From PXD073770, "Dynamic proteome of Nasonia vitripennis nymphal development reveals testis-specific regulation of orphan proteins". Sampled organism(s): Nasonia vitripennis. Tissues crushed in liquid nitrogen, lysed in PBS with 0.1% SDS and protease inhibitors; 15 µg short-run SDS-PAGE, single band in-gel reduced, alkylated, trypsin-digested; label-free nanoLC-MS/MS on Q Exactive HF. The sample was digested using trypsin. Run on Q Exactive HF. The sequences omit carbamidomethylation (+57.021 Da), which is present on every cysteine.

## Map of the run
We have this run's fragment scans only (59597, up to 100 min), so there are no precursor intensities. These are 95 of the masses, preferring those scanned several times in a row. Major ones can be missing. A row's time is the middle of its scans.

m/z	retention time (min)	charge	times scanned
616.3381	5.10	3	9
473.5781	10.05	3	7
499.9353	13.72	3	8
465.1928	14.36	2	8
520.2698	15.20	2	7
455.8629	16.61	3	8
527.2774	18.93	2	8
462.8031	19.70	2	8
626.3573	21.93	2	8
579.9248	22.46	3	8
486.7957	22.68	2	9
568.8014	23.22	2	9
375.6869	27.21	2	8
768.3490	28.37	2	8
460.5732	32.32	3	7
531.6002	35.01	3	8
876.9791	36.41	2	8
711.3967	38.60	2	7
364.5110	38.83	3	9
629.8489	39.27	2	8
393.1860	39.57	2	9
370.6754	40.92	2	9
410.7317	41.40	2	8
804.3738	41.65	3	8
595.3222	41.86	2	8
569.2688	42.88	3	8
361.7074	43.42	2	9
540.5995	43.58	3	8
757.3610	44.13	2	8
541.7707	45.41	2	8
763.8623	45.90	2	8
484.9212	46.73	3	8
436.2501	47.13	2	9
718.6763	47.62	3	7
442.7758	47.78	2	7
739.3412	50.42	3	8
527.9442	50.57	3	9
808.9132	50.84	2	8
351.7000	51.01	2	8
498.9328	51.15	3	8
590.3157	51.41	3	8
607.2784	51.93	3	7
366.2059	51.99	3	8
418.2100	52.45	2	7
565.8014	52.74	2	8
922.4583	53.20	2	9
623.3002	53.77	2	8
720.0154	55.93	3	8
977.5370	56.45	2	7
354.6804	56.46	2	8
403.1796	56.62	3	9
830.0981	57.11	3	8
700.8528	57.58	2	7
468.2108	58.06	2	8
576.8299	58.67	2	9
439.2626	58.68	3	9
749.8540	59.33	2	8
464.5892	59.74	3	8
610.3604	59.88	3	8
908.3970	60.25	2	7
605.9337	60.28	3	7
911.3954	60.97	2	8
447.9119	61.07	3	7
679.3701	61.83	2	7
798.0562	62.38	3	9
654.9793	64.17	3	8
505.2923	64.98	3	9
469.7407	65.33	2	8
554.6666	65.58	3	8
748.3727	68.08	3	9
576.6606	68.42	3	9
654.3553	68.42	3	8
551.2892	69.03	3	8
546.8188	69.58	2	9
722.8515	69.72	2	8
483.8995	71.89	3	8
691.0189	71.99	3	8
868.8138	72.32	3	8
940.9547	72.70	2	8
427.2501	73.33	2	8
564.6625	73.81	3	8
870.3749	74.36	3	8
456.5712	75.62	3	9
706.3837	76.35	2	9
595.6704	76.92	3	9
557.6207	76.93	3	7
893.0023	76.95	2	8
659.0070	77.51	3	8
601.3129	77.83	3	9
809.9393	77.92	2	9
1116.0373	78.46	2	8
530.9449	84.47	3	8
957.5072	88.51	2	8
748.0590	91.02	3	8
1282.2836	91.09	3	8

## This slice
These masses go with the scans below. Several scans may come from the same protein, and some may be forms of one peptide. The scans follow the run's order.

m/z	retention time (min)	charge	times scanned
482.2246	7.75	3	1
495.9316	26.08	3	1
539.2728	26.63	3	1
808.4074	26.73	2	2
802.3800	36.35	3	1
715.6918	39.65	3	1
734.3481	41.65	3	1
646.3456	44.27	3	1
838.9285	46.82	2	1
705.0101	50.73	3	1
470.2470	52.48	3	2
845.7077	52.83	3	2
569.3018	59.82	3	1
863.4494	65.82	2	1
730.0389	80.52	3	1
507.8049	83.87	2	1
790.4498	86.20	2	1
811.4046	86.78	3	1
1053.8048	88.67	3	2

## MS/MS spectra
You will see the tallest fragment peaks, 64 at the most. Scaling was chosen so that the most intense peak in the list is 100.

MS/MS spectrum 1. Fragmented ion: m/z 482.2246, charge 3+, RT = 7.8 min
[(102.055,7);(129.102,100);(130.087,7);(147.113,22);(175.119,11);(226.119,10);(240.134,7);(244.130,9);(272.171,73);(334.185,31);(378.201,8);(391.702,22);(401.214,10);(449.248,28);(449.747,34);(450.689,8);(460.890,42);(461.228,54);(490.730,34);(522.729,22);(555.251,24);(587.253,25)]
Annotated peaks: 175.119 -> y1, 272.171 -> y2, 401.214 -> y3, 334.185 -> b6 2+, 391.702 -> b7 2+, 522.729 -> b9 2+, 587.253 -> b10 2+, 460.890 -> parent-CH4SO 3+, 240.134 -> int PAA, 102.055 -> immonium E, 461.228 -> parent-CH4SO 3+ iso1
Peptide call: RRPAADDM[Oxidation]DEPR
How sure: very likely, 90%

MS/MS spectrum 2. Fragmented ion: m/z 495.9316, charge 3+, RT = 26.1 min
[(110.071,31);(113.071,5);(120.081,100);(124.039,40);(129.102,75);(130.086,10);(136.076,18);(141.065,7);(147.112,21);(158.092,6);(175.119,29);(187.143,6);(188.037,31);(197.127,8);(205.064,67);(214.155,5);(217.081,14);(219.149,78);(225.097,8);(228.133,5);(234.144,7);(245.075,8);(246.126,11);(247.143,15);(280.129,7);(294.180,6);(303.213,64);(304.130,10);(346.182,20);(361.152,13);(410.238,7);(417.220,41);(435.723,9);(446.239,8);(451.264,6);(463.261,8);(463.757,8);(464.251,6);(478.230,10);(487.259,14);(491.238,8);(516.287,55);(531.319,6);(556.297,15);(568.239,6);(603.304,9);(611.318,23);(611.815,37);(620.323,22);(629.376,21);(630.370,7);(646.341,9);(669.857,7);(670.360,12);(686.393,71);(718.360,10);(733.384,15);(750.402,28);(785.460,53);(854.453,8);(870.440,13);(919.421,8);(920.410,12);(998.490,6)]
Annotated peaks: 175.119 -> y1, 303.213 -> y2, 531.319 -> y4, 646.341 -> y5, 733.384 -> y6, 870.440 -> y7, 435.723 -> y7 2+, 998.490 -> y8, 556.297 -> y9 2+, 620.323 -> y10 2+, 669.857 -> y11 2+, 247.143 -> b2, 478.230 -> b8 2+, 158.092 -> y1-NH3, 491.238 -> y8-NH3 2+, 611.318 -> y10-H2O 2+, 611.815 -> y10-NH3 2+, 219.149 -> a2, 110.071 -> immonium H, 120.081 -> immonium F, 670.360 -> y11 2+ iso1
Peptide call: FVQLQHSDIDKR
How sure: near certain, 99%
Probably mixed in: GM[Oxidation]VGIVAGGGR (2+, m/z 495.26): 205.064 -> b2, 304.130 -> b3, 346.182 -> y4, 361.152 -> b4, 417.220 -> y5, 516.287 -> y6, 686.393 -> y8, 785.460 -> y9

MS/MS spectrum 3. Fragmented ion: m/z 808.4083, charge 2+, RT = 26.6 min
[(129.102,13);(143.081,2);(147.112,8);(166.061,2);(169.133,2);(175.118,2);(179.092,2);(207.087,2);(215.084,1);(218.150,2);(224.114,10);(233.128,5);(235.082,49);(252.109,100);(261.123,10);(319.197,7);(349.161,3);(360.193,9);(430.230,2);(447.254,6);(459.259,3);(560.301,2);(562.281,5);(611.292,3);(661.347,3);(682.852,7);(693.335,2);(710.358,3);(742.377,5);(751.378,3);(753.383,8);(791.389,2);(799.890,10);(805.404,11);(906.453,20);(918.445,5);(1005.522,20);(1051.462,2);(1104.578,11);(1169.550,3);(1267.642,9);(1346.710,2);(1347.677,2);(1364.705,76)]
Annotated peaks: 147.112 -> y1, 218.150 -> y2, 319.197 -> y3, 447.254 -> y4, 562.281 -> y5, 661.347 -> y6, 805.404 -> y8, 906.453 -> y9, 1005.522 -> y10, 1104.578 -> y11, 1267.642 -> y12, 1364.705 -> y13, 682.852 -> y13 2+, 751.378 -> y14 2+, 252.109 -> b2, 349.161 -> b3, 611.292 -> b5, 710.358 -> b6, 1169.550 -> b11, 129.102 -> y1-H2O, 430.230 -> y4-NH3, 1346.710 -> y13-H2O, 1347.677 -> y13-NH3, 742.377 -> y14-H2O 2+, 235.082 -> b2-NH3, 693.335 -> b6-NH3, 224.114 -> a2, 799.890 -> parent-NH3 2+, 233.128 -> int PY-CO, 261.123 -> int PY, 360.193 -> int PYV, 459.259 -> int PYVV
Peptide call: NHPYVVTGSVDQTAK
How sure: near certain, 99%

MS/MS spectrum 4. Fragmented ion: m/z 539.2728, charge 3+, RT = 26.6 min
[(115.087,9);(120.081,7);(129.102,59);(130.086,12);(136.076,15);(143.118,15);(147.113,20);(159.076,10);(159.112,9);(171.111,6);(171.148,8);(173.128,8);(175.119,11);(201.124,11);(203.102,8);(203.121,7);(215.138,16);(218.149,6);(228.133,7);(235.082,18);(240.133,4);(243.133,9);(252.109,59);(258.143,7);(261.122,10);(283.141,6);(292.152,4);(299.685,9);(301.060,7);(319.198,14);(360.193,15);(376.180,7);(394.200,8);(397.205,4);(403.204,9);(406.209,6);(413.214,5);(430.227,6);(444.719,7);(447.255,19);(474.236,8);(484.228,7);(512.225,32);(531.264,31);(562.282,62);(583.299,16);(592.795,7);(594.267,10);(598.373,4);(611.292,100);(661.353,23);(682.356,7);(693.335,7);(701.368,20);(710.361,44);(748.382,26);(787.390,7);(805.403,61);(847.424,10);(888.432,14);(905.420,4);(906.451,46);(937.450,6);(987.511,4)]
The same neutral mass as scan 3, in a different charge state and at about the same time. Recurring here: that scan's y1, y2, y3, y4, y5, y6, y8 and y9.
Annotated peaks: 147.113 -> y1, 218.149 -> y2, 319.198 -> y3, 447.255 -> y4, 562.282 -> y5, 661.353 -> y6, 748.382 -> y7, 805.403 -> y8, 403.204 -> y8 2+, 906.451 -> y9, 252.109 -> b2, 512.225 -> b4, 611.292 -> b5, 710.361 -> b6, 406.209 -> b7 2+, 129.102 -> y1-H2O, 130.086 -> y1-NH3, 201.124 -> y2-NH3, 430.227 -> y4-NH3, 787.390 -> y8-H2O, 394.200 -> y8-H2O 2+, 888.432 -> y9-H2O, 444.719 -> y9-H2O 2+, 987.511 -> y10-H2O, 235.082 -> b2-NH3, 594.267 -> b5-NH3, 693.335 -> b6-NH3, 397.205 -> b7-H2O 2+, 937.450 -> b9-H2O, 484.228 -> a4, 583.299 -> a5, 159.076 -> int TG, 240.133 -> int VTG-H2O, 258.143 -> int VTG, 261.122 -> int PY, 360.193 -> int PYV, 136.076 -> immonium Y
Peptide call: NHPYVVTGSVDQTAK
How sure: near certain, 99%
Probably mixed in: GIGM[Oxidation]GLGAGGNR (2+, m/z 538.27): 171.111 -> b2, 175.119 -> y1, 228.133 -> b3, 531.264 -> y6, 701.368 -> y8, 905.420 -> y10

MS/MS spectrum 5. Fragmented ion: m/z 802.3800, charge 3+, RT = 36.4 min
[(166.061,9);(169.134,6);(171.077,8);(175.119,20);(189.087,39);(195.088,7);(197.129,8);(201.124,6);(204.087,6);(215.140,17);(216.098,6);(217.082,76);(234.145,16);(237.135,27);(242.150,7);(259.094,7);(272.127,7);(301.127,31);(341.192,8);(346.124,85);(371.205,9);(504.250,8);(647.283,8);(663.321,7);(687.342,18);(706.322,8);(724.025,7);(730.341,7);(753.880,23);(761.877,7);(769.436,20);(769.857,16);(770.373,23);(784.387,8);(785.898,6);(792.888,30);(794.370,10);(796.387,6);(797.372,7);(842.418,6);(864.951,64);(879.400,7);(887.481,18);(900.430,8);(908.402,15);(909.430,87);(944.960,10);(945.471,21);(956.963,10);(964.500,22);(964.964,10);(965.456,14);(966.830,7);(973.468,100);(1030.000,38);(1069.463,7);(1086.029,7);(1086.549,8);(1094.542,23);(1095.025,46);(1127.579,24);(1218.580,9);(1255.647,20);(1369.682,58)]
Annotated peaks: no ion series assigned
Peptide call: not identified

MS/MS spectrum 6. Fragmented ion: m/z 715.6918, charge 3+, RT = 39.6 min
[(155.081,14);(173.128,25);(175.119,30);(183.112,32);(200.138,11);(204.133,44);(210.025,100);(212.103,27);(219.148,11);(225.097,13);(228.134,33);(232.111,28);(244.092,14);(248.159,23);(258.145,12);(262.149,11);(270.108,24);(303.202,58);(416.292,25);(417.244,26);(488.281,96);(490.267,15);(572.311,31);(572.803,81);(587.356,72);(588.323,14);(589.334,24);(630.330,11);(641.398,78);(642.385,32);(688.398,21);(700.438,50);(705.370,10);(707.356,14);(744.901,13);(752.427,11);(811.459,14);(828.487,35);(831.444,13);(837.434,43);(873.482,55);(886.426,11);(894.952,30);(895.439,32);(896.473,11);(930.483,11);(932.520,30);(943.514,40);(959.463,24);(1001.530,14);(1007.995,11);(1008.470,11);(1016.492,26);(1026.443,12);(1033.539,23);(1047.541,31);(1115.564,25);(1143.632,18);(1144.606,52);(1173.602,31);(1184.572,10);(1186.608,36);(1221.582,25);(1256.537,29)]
Annotated peaks: 896.473 -> y7, 1033.539 -> y8, 837.434 -> y14 2+, 894.952 -> y15 2+, 959.463 -> y16 2+, 1016.492 -> y17 2+, 228.134 -> b2, 258.145 -> y2-H2O, 886.426 -> y15-NH3 2+, 1007.995 -> y17-NH3 2+, 200.138 -> a2
Peptide call: INEDGENLNLHHQELLEK
How sure: very likely, 90%

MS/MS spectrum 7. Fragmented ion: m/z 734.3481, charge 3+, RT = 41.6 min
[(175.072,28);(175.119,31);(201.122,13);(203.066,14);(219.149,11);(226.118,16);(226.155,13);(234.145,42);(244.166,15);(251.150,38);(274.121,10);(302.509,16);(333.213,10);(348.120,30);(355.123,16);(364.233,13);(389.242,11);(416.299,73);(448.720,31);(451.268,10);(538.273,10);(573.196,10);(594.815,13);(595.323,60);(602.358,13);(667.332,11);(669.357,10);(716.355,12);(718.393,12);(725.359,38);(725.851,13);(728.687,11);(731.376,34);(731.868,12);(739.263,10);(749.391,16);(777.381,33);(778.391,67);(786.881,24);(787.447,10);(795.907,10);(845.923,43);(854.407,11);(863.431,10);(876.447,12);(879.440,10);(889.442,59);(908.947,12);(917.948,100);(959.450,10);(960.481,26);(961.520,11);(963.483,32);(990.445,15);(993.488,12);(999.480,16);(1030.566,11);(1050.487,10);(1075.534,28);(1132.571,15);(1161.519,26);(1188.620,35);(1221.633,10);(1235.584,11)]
Annotated peaks: 416.299 -> y3, 602.358 -> y5, 1075.534 -> y9, 538.273 -> y9 2+, 1188.620 -> y10, 594.815 -> y10 2+, 731.376 -> y12 2+, 845.923 -> y14 2+, 889.442 -> y15 2+, 917.948 -> y16 2+, 999.480 -> y17 2+, 203.066 -> b2, 786.881 -> y13-NH3 2+, 908.947 -> y16-H2O 2+, 348.120 -> b3-H2O, 175.072 -> a2
Peptide call: DSYGSTQCIIDDDKADLRK with an M+1 precursor
How sure: near certain, 99%

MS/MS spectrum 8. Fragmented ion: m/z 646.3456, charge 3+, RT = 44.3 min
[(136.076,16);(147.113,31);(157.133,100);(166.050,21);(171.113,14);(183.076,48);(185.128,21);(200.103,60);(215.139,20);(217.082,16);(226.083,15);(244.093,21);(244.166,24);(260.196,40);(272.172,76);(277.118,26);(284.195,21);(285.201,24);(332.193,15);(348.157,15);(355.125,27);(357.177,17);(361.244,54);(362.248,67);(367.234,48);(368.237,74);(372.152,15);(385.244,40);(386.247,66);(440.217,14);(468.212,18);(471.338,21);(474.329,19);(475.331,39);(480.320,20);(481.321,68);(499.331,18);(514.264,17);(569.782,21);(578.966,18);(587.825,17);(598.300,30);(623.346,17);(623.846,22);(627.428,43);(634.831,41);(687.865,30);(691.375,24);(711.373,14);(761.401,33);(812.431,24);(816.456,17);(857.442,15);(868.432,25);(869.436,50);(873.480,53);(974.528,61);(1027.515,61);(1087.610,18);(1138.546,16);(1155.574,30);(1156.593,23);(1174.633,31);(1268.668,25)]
Annotated peaks: 147.113 -> y1, 332.193 -> y3, 598.300 -> y5, 711.373 -> y6, 812.431 -> y7, 1027.515 -> y9, 514.264 -> y9 2+, 1155.574 -> y10, 1268.668 -> y11, 634.831 -> y11 2+, 691.375 -> y12 2+, 185.128 -> b2, 1138.546 -> y10-NH3, 569.782 -> y10-NH3 2+, 868.432 -> y15-NH3 2+, 157.133 -> a2, 357.177 -> int NEI, 372.152 -> int QNE
Peptide call: AIQNEILQSQTLHENAK
How sure: very likely, 90%
Probably mixed in: AQSEFEASLTGTSVKEPR (3+, m/z 646.32): 200.103 -> b2, 272.172 -> y2, 816.456 -> y7, 873.480 -> y8, 974.528 -> y9, 1087.610 -> y10

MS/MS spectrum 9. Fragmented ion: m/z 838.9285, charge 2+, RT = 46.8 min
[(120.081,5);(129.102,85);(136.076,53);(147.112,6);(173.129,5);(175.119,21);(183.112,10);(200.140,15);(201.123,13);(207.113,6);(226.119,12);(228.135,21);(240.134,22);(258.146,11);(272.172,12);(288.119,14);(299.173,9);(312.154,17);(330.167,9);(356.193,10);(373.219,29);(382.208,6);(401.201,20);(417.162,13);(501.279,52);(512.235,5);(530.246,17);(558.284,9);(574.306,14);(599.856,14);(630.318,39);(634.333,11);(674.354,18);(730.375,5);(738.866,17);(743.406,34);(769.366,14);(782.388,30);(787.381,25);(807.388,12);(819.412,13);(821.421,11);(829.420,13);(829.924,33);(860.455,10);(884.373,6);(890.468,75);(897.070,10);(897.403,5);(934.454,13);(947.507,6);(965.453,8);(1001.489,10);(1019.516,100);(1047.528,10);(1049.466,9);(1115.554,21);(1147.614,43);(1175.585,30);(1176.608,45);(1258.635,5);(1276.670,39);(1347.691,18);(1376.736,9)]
Annotated peaks: 175.119 -> y1, 373.219 -> y3, 501.279 -> y5, 630.318 -> y6, 743.406 -> y7, 890.468 -> y8, 1019.516 -> y9, 1147.614 -> y10, 574.306 -> y10 2+, 1276.670 -> y11, 1347.691 -> y12, 674.354 -> y12 2+, 738.866 -> y13 2+, 782.388 -> y14 2+, 201.123 -> b2, 330.167 -> b3, 401.201 -> b4, 530.246 -> b5, 787.381 -> b7, 934.454 -> b8, 1047.528 -> b9, 356.193 -> y3-NH3, 1001.489 -> y9-H2O, 1258.635 -> y11-H2O, 183.112 -> b2-H2O, 312.154 -> b3-H2O, 512.235 -> b5-H2O, 769.366 -> b7-H2O, 173.129 -> a2, 829.924 -> parent-H2O 2+, 226.119 -> int GAP, 240.134 -> int EK-H2O, 258.146 -> int EK, 288.119 -> int SEA, 417.162 -> int SEAE, 120.081 -> immonium F
Peptide call: LSEAEKEFIEGAPTR
How sure: near certain, 99%

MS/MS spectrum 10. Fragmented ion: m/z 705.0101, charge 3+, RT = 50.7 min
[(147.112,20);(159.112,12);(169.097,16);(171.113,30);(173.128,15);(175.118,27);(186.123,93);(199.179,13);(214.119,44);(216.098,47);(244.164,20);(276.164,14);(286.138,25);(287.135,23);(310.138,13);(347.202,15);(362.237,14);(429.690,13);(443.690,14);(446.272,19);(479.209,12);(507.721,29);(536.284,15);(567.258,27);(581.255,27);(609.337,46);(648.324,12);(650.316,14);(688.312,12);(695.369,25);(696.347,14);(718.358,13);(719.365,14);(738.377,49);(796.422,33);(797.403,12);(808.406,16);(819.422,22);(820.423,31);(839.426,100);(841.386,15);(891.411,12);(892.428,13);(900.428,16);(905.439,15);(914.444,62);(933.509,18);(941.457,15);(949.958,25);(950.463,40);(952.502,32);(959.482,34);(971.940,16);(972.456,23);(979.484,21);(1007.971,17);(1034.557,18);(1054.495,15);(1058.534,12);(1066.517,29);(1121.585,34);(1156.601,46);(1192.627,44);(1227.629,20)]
Annotated peaks: 175.118 -> y1, 276.164 -> y2, 347.202 -> y3, 446.272 -> y4, 609.337 -> y5, 738.377 -> y6, 839.426 -> y7, 952.502 -> y8, 1156.601 -> y10, 1227.629 -> y11, 808.406 -> y14 2+, 914.444 -> y16 2+, 971.940 -> y17 2+, 171.113 -> b2, 286.138 -> b3, 443.690 -> b8 2+, 479.209 -> b9 2+, 507.721 -> b10 2+, 581.255 -> b11 2+, 688.312 -> b13 2+, 905.439 -> y16-H2O 2+
Peptide call: VADPDHNHAGFLTEYVATR
How sure: near certain, 99%
Probably mixed in: NVVGYDKDYVYTFADSKK (3+, m/z 704.68): 147.112 -> y1, 214.119 -> b2, 362.237 -> y3, 695.369 -> y6, 796.422 -> y7, 891.411 -> b8, 959.482 -> y8

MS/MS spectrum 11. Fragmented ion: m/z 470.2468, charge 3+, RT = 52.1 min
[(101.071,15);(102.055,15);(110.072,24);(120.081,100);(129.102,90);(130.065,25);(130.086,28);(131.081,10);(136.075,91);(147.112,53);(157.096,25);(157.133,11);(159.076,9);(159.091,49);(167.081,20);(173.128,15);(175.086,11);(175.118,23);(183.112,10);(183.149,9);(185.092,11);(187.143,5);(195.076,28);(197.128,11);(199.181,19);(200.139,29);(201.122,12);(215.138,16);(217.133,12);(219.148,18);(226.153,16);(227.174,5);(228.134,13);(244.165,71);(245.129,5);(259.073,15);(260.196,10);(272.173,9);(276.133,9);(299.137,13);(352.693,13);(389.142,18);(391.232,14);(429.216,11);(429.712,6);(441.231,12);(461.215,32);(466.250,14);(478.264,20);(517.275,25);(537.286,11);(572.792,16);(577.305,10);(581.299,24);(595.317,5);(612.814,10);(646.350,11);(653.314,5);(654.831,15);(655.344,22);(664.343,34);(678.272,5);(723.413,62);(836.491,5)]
Annotated peaks: 147.112 -> y1, 723.413 -> y6, 836.491 -> y7, 612.814 -> y10 2+, 441.231 -> y11 3+, 185.092 -> b2, 129.102 -> y1-H2O, 130.086 -> y1-NH3, 167.081 -> b2-H2O, 157.096 -> a2, 102.055 -> immonium E, 159.091 -> immonium W
Peptide call: SPSDWIPRPPEK
How sure: very likely, 85%

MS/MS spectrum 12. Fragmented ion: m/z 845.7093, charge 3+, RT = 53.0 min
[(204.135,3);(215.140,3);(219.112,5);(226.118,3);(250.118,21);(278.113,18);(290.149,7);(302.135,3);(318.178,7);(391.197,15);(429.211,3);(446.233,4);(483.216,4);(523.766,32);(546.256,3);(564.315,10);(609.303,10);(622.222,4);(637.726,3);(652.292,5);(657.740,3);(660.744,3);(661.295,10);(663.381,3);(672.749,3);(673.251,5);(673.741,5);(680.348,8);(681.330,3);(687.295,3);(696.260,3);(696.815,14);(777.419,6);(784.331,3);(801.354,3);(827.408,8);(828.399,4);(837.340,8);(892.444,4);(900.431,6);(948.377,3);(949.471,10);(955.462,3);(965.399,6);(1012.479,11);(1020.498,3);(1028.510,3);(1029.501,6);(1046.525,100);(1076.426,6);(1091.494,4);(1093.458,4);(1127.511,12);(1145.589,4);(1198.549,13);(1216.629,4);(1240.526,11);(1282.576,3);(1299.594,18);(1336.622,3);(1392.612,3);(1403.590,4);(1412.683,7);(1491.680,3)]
Annotated peaks: no ion series assigned
Peptide call: unknown
A peptide near this m/z would explain some peaks: NYLTADGQFAYQNGK (2+, m/z 845.40): 204.135 -> y2, 278.113 -> b2, 318.178 -> y3, 391.197 -> b3, 446.233 -> y4, 609.303 -> y5, 827.408 -> y7, 955.462 -> y8, 1012.479 -> y9, 1127.511 -> y10, 1198.549 -> y11, 1299.594 -> y12, 1412.683 -> y13

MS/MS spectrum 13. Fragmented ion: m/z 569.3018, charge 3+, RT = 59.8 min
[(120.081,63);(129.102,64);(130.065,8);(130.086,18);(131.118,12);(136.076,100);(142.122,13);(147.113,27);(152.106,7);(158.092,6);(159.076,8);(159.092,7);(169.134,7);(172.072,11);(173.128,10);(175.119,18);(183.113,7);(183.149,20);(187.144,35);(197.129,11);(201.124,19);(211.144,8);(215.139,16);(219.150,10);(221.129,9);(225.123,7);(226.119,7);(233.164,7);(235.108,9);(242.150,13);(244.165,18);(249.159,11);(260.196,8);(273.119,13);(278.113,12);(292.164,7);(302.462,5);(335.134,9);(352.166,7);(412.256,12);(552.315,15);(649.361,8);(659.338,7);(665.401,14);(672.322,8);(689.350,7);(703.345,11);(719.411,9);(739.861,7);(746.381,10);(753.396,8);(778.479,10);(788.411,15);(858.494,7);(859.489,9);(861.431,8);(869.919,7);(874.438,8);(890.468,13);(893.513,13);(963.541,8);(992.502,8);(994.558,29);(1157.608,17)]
Annotated peaks: 147.113 -> y1, 552.315 -> y4, 665.401 -> y5, 778.479 -> y6, 893.513 -> y7, 994.558 -> y8, 1157.608 -> y9, 746.381 -> y12 2+, 215.139 -> b2, 129.102 -> y1-H2O, 130.086 -> y1-NH3, 197.129 -> b2-H2O, 187.144 -> a2, 244.165 -> a3, 273.119 -> int TGN, 335.134 -> int GNY, 136.076 -> immonium Y
Peptide call: LTGNYYTDILNYKK
How sure: very likely, 90%

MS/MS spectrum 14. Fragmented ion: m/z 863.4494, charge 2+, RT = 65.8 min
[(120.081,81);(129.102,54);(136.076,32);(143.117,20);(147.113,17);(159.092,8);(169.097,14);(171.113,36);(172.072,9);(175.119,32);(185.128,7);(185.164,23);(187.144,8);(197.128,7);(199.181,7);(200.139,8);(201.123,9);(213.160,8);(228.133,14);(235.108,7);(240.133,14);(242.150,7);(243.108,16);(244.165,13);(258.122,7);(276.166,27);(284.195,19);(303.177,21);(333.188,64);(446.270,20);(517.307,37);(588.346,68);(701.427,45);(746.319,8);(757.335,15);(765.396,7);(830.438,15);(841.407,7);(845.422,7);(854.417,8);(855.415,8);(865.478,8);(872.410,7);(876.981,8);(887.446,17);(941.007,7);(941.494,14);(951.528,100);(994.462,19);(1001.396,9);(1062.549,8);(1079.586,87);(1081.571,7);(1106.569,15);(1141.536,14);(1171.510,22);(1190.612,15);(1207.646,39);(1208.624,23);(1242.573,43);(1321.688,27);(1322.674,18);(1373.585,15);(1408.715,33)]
Annotated peaks: 175.119 -> y1, 333.188 -> y3, 446.270 -> y4, 517.307 -> y5, 588.346 -> y6, 701.427 -> y7, 951.528 -> y9, 1079.586 -> y10, 1207.646 -> y11, 1321.688 -> y12, 1408.715 -> y13, 171.113 -> b2, 1062.549 -> y10-NH3, 1190.612 -> y11-NH3, 143.117 -> a2, 185.128 -> int IA, 201.123 -> int IS, 235.108 -> int FS, 243.108 -> int NQ, 120.081 -> immonium F, 136.076 -> immonium Y
Peptide call: VAFSNQQSYIAAISAR
How sure: near certain, 99%

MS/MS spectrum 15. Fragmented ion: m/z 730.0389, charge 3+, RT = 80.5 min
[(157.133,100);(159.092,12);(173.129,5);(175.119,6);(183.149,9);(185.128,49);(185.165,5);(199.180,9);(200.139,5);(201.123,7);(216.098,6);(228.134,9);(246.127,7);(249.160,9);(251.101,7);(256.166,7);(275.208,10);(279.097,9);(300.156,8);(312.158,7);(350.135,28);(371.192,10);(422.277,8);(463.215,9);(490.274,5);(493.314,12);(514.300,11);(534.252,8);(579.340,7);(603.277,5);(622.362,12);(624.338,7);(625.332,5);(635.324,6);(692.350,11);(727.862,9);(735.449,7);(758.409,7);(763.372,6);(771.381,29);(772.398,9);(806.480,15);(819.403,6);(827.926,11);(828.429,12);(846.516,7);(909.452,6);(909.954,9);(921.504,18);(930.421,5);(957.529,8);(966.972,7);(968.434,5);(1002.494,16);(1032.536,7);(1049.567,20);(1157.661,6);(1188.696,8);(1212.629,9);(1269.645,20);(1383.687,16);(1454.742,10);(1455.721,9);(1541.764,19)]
Annotated peaks: 275.208 -> y2, 422.277 -> y3, 493.314 -> y4, 622.362 -> y5, 735.449 -> y6, 806.480 -> y7, 921.504 -> y8, 1049.567 -> y9, 1212.629 -> y10, 1269.645 -> y11, 635.324 -> y11 2+, 1383.687 -> y12, 692.350 -> y12 2+, 1454.742 -> y13, 727.862 -> y13 2+, 1541.764 -> y14, 771.381 -> y14 2+, 827.926 -> y15 2+, 909.452 -> y16 2+, 966.972 -> y17 2+, 1002.494 -> y18 2+, 185.128 -> b2, 256.166 -> b3, 371.192 -> b4, 534.252 -> b5, 1032.536 -> y9-NH3, 819.403 -> y15-NH3 2+, 157.133 -> a2, 173.129 -> int LS-CO, 201.123 -> int LS, 251.101 -> int DY-CO, 279.097 -> int DY, 300.156 -> int IAD, 350.135 -> int ADY, 828.429 -> y15 2+ iso1, 909.954 -> y16 2+ iso1
Peptide call: AIADYLSANGYQDALEAFKK
How sure: near certain, 99%

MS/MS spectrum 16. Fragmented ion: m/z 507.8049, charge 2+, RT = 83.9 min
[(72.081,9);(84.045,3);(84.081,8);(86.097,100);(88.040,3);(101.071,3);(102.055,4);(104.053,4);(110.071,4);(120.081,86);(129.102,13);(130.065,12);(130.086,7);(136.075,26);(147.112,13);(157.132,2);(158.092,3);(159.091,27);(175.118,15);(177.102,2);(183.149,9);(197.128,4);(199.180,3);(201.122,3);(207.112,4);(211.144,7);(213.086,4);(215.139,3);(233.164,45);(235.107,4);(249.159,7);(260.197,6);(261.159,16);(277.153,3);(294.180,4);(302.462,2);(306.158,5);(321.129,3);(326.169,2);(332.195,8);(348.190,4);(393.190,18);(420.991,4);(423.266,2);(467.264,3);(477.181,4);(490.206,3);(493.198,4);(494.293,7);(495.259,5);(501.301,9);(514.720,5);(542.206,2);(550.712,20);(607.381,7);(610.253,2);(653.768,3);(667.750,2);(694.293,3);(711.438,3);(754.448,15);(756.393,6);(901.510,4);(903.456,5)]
Annotated peaks: 147.112 -> y1, 260.197 -> y2, 494.293 -> y4, 607.381 -> y5, 754.448 -> y6, 901.510 -> y7, 261.159 -> b2, 129.102 -> y1-H2O, 130.086 -> y1-NH3, 233.164 -> a2, 207.112 -> int AY-CO, 235.107 -> int AY, 249.159 -> int YI-CO, 277.153 -> int YI, 332.195 -> int FLA, 348.190 -> int LAY, 495.259 -> int FLAY, 84.081 -> immonium K-NH3, 86.097 -> immonium L/I, 120.081 -> immonium F, 136.075 -> immonium Y
Peptide call: LFFLAYIK
How sure: near certain, 99%

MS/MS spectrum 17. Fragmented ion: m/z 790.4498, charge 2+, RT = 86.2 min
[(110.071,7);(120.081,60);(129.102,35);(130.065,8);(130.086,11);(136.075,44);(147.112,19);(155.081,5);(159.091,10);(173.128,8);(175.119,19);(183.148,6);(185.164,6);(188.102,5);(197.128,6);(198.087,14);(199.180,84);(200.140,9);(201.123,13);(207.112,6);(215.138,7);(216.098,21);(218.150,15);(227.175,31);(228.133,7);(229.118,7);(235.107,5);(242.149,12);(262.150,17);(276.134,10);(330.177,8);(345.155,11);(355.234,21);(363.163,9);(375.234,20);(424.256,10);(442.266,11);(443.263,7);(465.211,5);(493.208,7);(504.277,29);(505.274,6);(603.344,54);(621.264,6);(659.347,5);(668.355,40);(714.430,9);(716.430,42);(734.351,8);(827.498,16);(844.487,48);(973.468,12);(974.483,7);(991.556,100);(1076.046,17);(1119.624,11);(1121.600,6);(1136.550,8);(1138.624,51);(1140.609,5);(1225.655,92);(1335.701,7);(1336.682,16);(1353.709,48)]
Annotated peaks: 175.119 -> y1, 262.150 -> y2, 375.234 -> y3, 504.277 -> y4, 603.344 -> y5, 716.430 -> y6, 844.487 -> y7, 991.556 -> y8, 1138.624 -> y9, 1225.655 -> y10, 1353.709 -> y11, 227.175 -> b2, 355.234 -> b3, 442.266 -> b4, 1121.600 -> y9-NH3, 1335.701 -> y11-H2O, 1336.682 -> y11-NH3, 668.355 -> y11-H2O 2+, 424.256 -> b4-H2O, 199.180 -> a2, 173.128 -> int LS-CO, 188.102 -> int QS-CO, 198.087 -> int QS-H2O, 201.123 -> int LS, 207.112 -> int SF-CO, 216.098 -> int QS, 229.118 -> int VE, 235.107 -> int SF, 242.149 -> int IQ, 276.134 -> int FQ, 345.155 -> int QSF-H2O, 363.163 -> int QSF, 120.081 -> immonium F
Peptide call: LIQSFFQIVELSR
How sure: near certain, 99%

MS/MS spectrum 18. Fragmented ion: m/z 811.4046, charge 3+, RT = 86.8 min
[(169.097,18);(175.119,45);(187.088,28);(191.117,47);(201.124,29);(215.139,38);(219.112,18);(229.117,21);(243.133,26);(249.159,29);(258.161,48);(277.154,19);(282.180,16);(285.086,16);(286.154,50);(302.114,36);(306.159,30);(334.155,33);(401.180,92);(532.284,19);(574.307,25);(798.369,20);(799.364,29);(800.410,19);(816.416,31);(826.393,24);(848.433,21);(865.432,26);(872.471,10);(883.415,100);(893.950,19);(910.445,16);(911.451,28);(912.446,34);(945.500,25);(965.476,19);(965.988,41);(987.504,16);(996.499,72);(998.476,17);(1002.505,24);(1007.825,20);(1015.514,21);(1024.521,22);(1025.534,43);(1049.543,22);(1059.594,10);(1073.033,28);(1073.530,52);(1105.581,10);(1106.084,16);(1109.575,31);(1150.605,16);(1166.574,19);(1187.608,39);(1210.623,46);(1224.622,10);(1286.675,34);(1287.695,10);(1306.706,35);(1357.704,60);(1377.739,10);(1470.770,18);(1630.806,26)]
Annotated peaks: 175.119 -> y1, 574.307 -> y4, 826.393 -> y6, 883.415 -> y7, 996.499 -> y8, 1109.575 -> y9, 1210.623 -> y10, 1357.704 -> y11, 1470.770 -> y12, 1630.806 -> y13, 865.432 -> y14 2+, 893.950 -> y15 2+, 965.988 -> y17 2+, 1015.514 -> y18 2+, 1073.033 -> y19 2+, 286.154 -> b2, 401.180 -> b3, 800.410 -> b8, 258.161 -> a2, 215.139 -> int TL, 302.114 -> int WD, 1073.530 -> y19 2+ iso1
Peptide call: VWDVGSGVCLFTLLGHDNWVR with an M+2 precursor
How sure: near certain, 99%

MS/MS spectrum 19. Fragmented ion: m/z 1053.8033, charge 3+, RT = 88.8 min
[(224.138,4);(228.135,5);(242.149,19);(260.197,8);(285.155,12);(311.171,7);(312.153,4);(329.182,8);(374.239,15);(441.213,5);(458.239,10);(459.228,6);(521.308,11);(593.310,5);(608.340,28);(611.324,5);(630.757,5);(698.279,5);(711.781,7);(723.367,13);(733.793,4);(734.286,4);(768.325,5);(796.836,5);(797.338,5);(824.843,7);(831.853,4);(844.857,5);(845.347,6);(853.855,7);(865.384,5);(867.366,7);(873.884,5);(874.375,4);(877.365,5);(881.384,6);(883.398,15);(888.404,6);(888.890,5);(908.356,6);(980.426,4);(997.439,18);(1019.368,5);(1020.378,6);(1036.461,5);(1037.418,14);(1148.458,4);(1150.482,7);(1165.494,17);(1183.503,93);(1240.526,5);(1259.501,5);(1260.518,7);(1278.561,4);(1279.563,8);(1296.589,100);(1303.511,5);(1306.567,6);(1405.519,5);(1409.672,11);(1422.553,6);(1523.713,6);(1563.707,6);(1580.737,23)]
Annotated peaks: no ion series assigned
Peptide call: none found

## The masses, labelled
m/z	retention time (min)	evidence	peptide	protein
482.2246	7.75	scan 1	RRPAADDM[Oxidation]DEPR	Chitin-binding type-2 domain-containing protein (A0A7M7Q442)
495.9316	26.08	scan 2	FVQLQHSDIDKR	RRM domain-containing protein (A0A7M7QBG1)
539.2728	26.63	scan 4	NHPYVVTGSVDQTAK	Lissencephaly-1 homolog (A0A7M7QWW2)
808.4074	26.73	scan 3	NHPYVVTGSVDQTAK	Lissencephaly-1 homolog (A0A7M7QWW2)
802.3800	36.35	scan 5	unknown	-
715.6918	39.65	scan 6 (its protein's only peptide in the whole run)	INEDGENLNLHHQELLEK	Nucleotide exchange factor SIL1 (A0A7M7G7N5) (rests on one peptide)
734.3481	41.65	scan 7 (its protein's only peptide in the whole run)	DSYGSTQCIIDDDKADLRK with an M+1 precursor	Aminoacyl-transfer RNA synthetases class-II family profile domain-containing protein (A0A7M7G5B3) (rests on one peptide)
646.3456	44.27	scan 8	AIQNEILQSQTLHENAK	Peptidase M13 N-terminal domain-containing protein (A0A7M7HAB2)
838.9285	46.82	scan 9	LSEAEKEFIEGAPTR	Lissencephaly-1 homolog (A0A7M7QWW2)
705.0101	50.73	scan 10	VADPDHNHAGFLTEYVATR	Mitogen-activated protein kinase 1 (A0A7M7Q3I4)
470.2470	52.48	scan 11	SPSDWIPRPPEK	Lissencephaly-1 homolog (A0A7M7QWW2)
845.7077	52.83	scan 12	unknown	-
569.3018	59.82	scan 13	LTGNYYTDILNYKK	Peptidase M13 N-terminal domain-containing protein (A0A7M7HAB2)
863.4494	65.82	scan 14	VAFSNQQSYIAAISAR	RRM domain-containing protein (A0A7M7QBG1)
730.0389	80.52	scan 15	AIADYLSANGYQDALEAFKK	Lissencephaly-1 homolog (A0A7M7QWW2)
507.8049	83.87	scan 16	LFFLAYIK	Peptidase M13 N-terminal domain-containing protein (A0A7M7HAB2)
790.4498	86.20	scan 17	LIQSFFQIVELSR	Peptidase M13 N-terminal domain-containing protein (A0A7M7HAB2)
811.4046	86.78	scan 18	VWDVGSGVCLFTLLGHDNWVR with an M+2 precursor	Lissencephaly-1 homolog (A0A7M7QWW2)
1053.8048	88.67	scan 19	unknown	-

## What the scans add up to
- Scans 2 and 14: 2 peptides of RRM domain-containing protein (A0A7M7QBG1). These scans cover residues 726-753 of its 828 residues.
- Scans 3, 4, 9, 11, 15 and 18: 5 peptides of Lissencephaly-1 homolog (100113798, A0A7M7QWW2). These scans cover residues 16-35, 72-86, 90-101, 322-342 and 391-405 of its 410 residues.
- Scans 8, 13, 16 and 17: 4 peptides of Peptidase M13 N-terminal domain-containing protein (A0A7M7HAB2). These scans cover residues 193-205, 391-407, 440-453 and 633-640 of its 698 residues.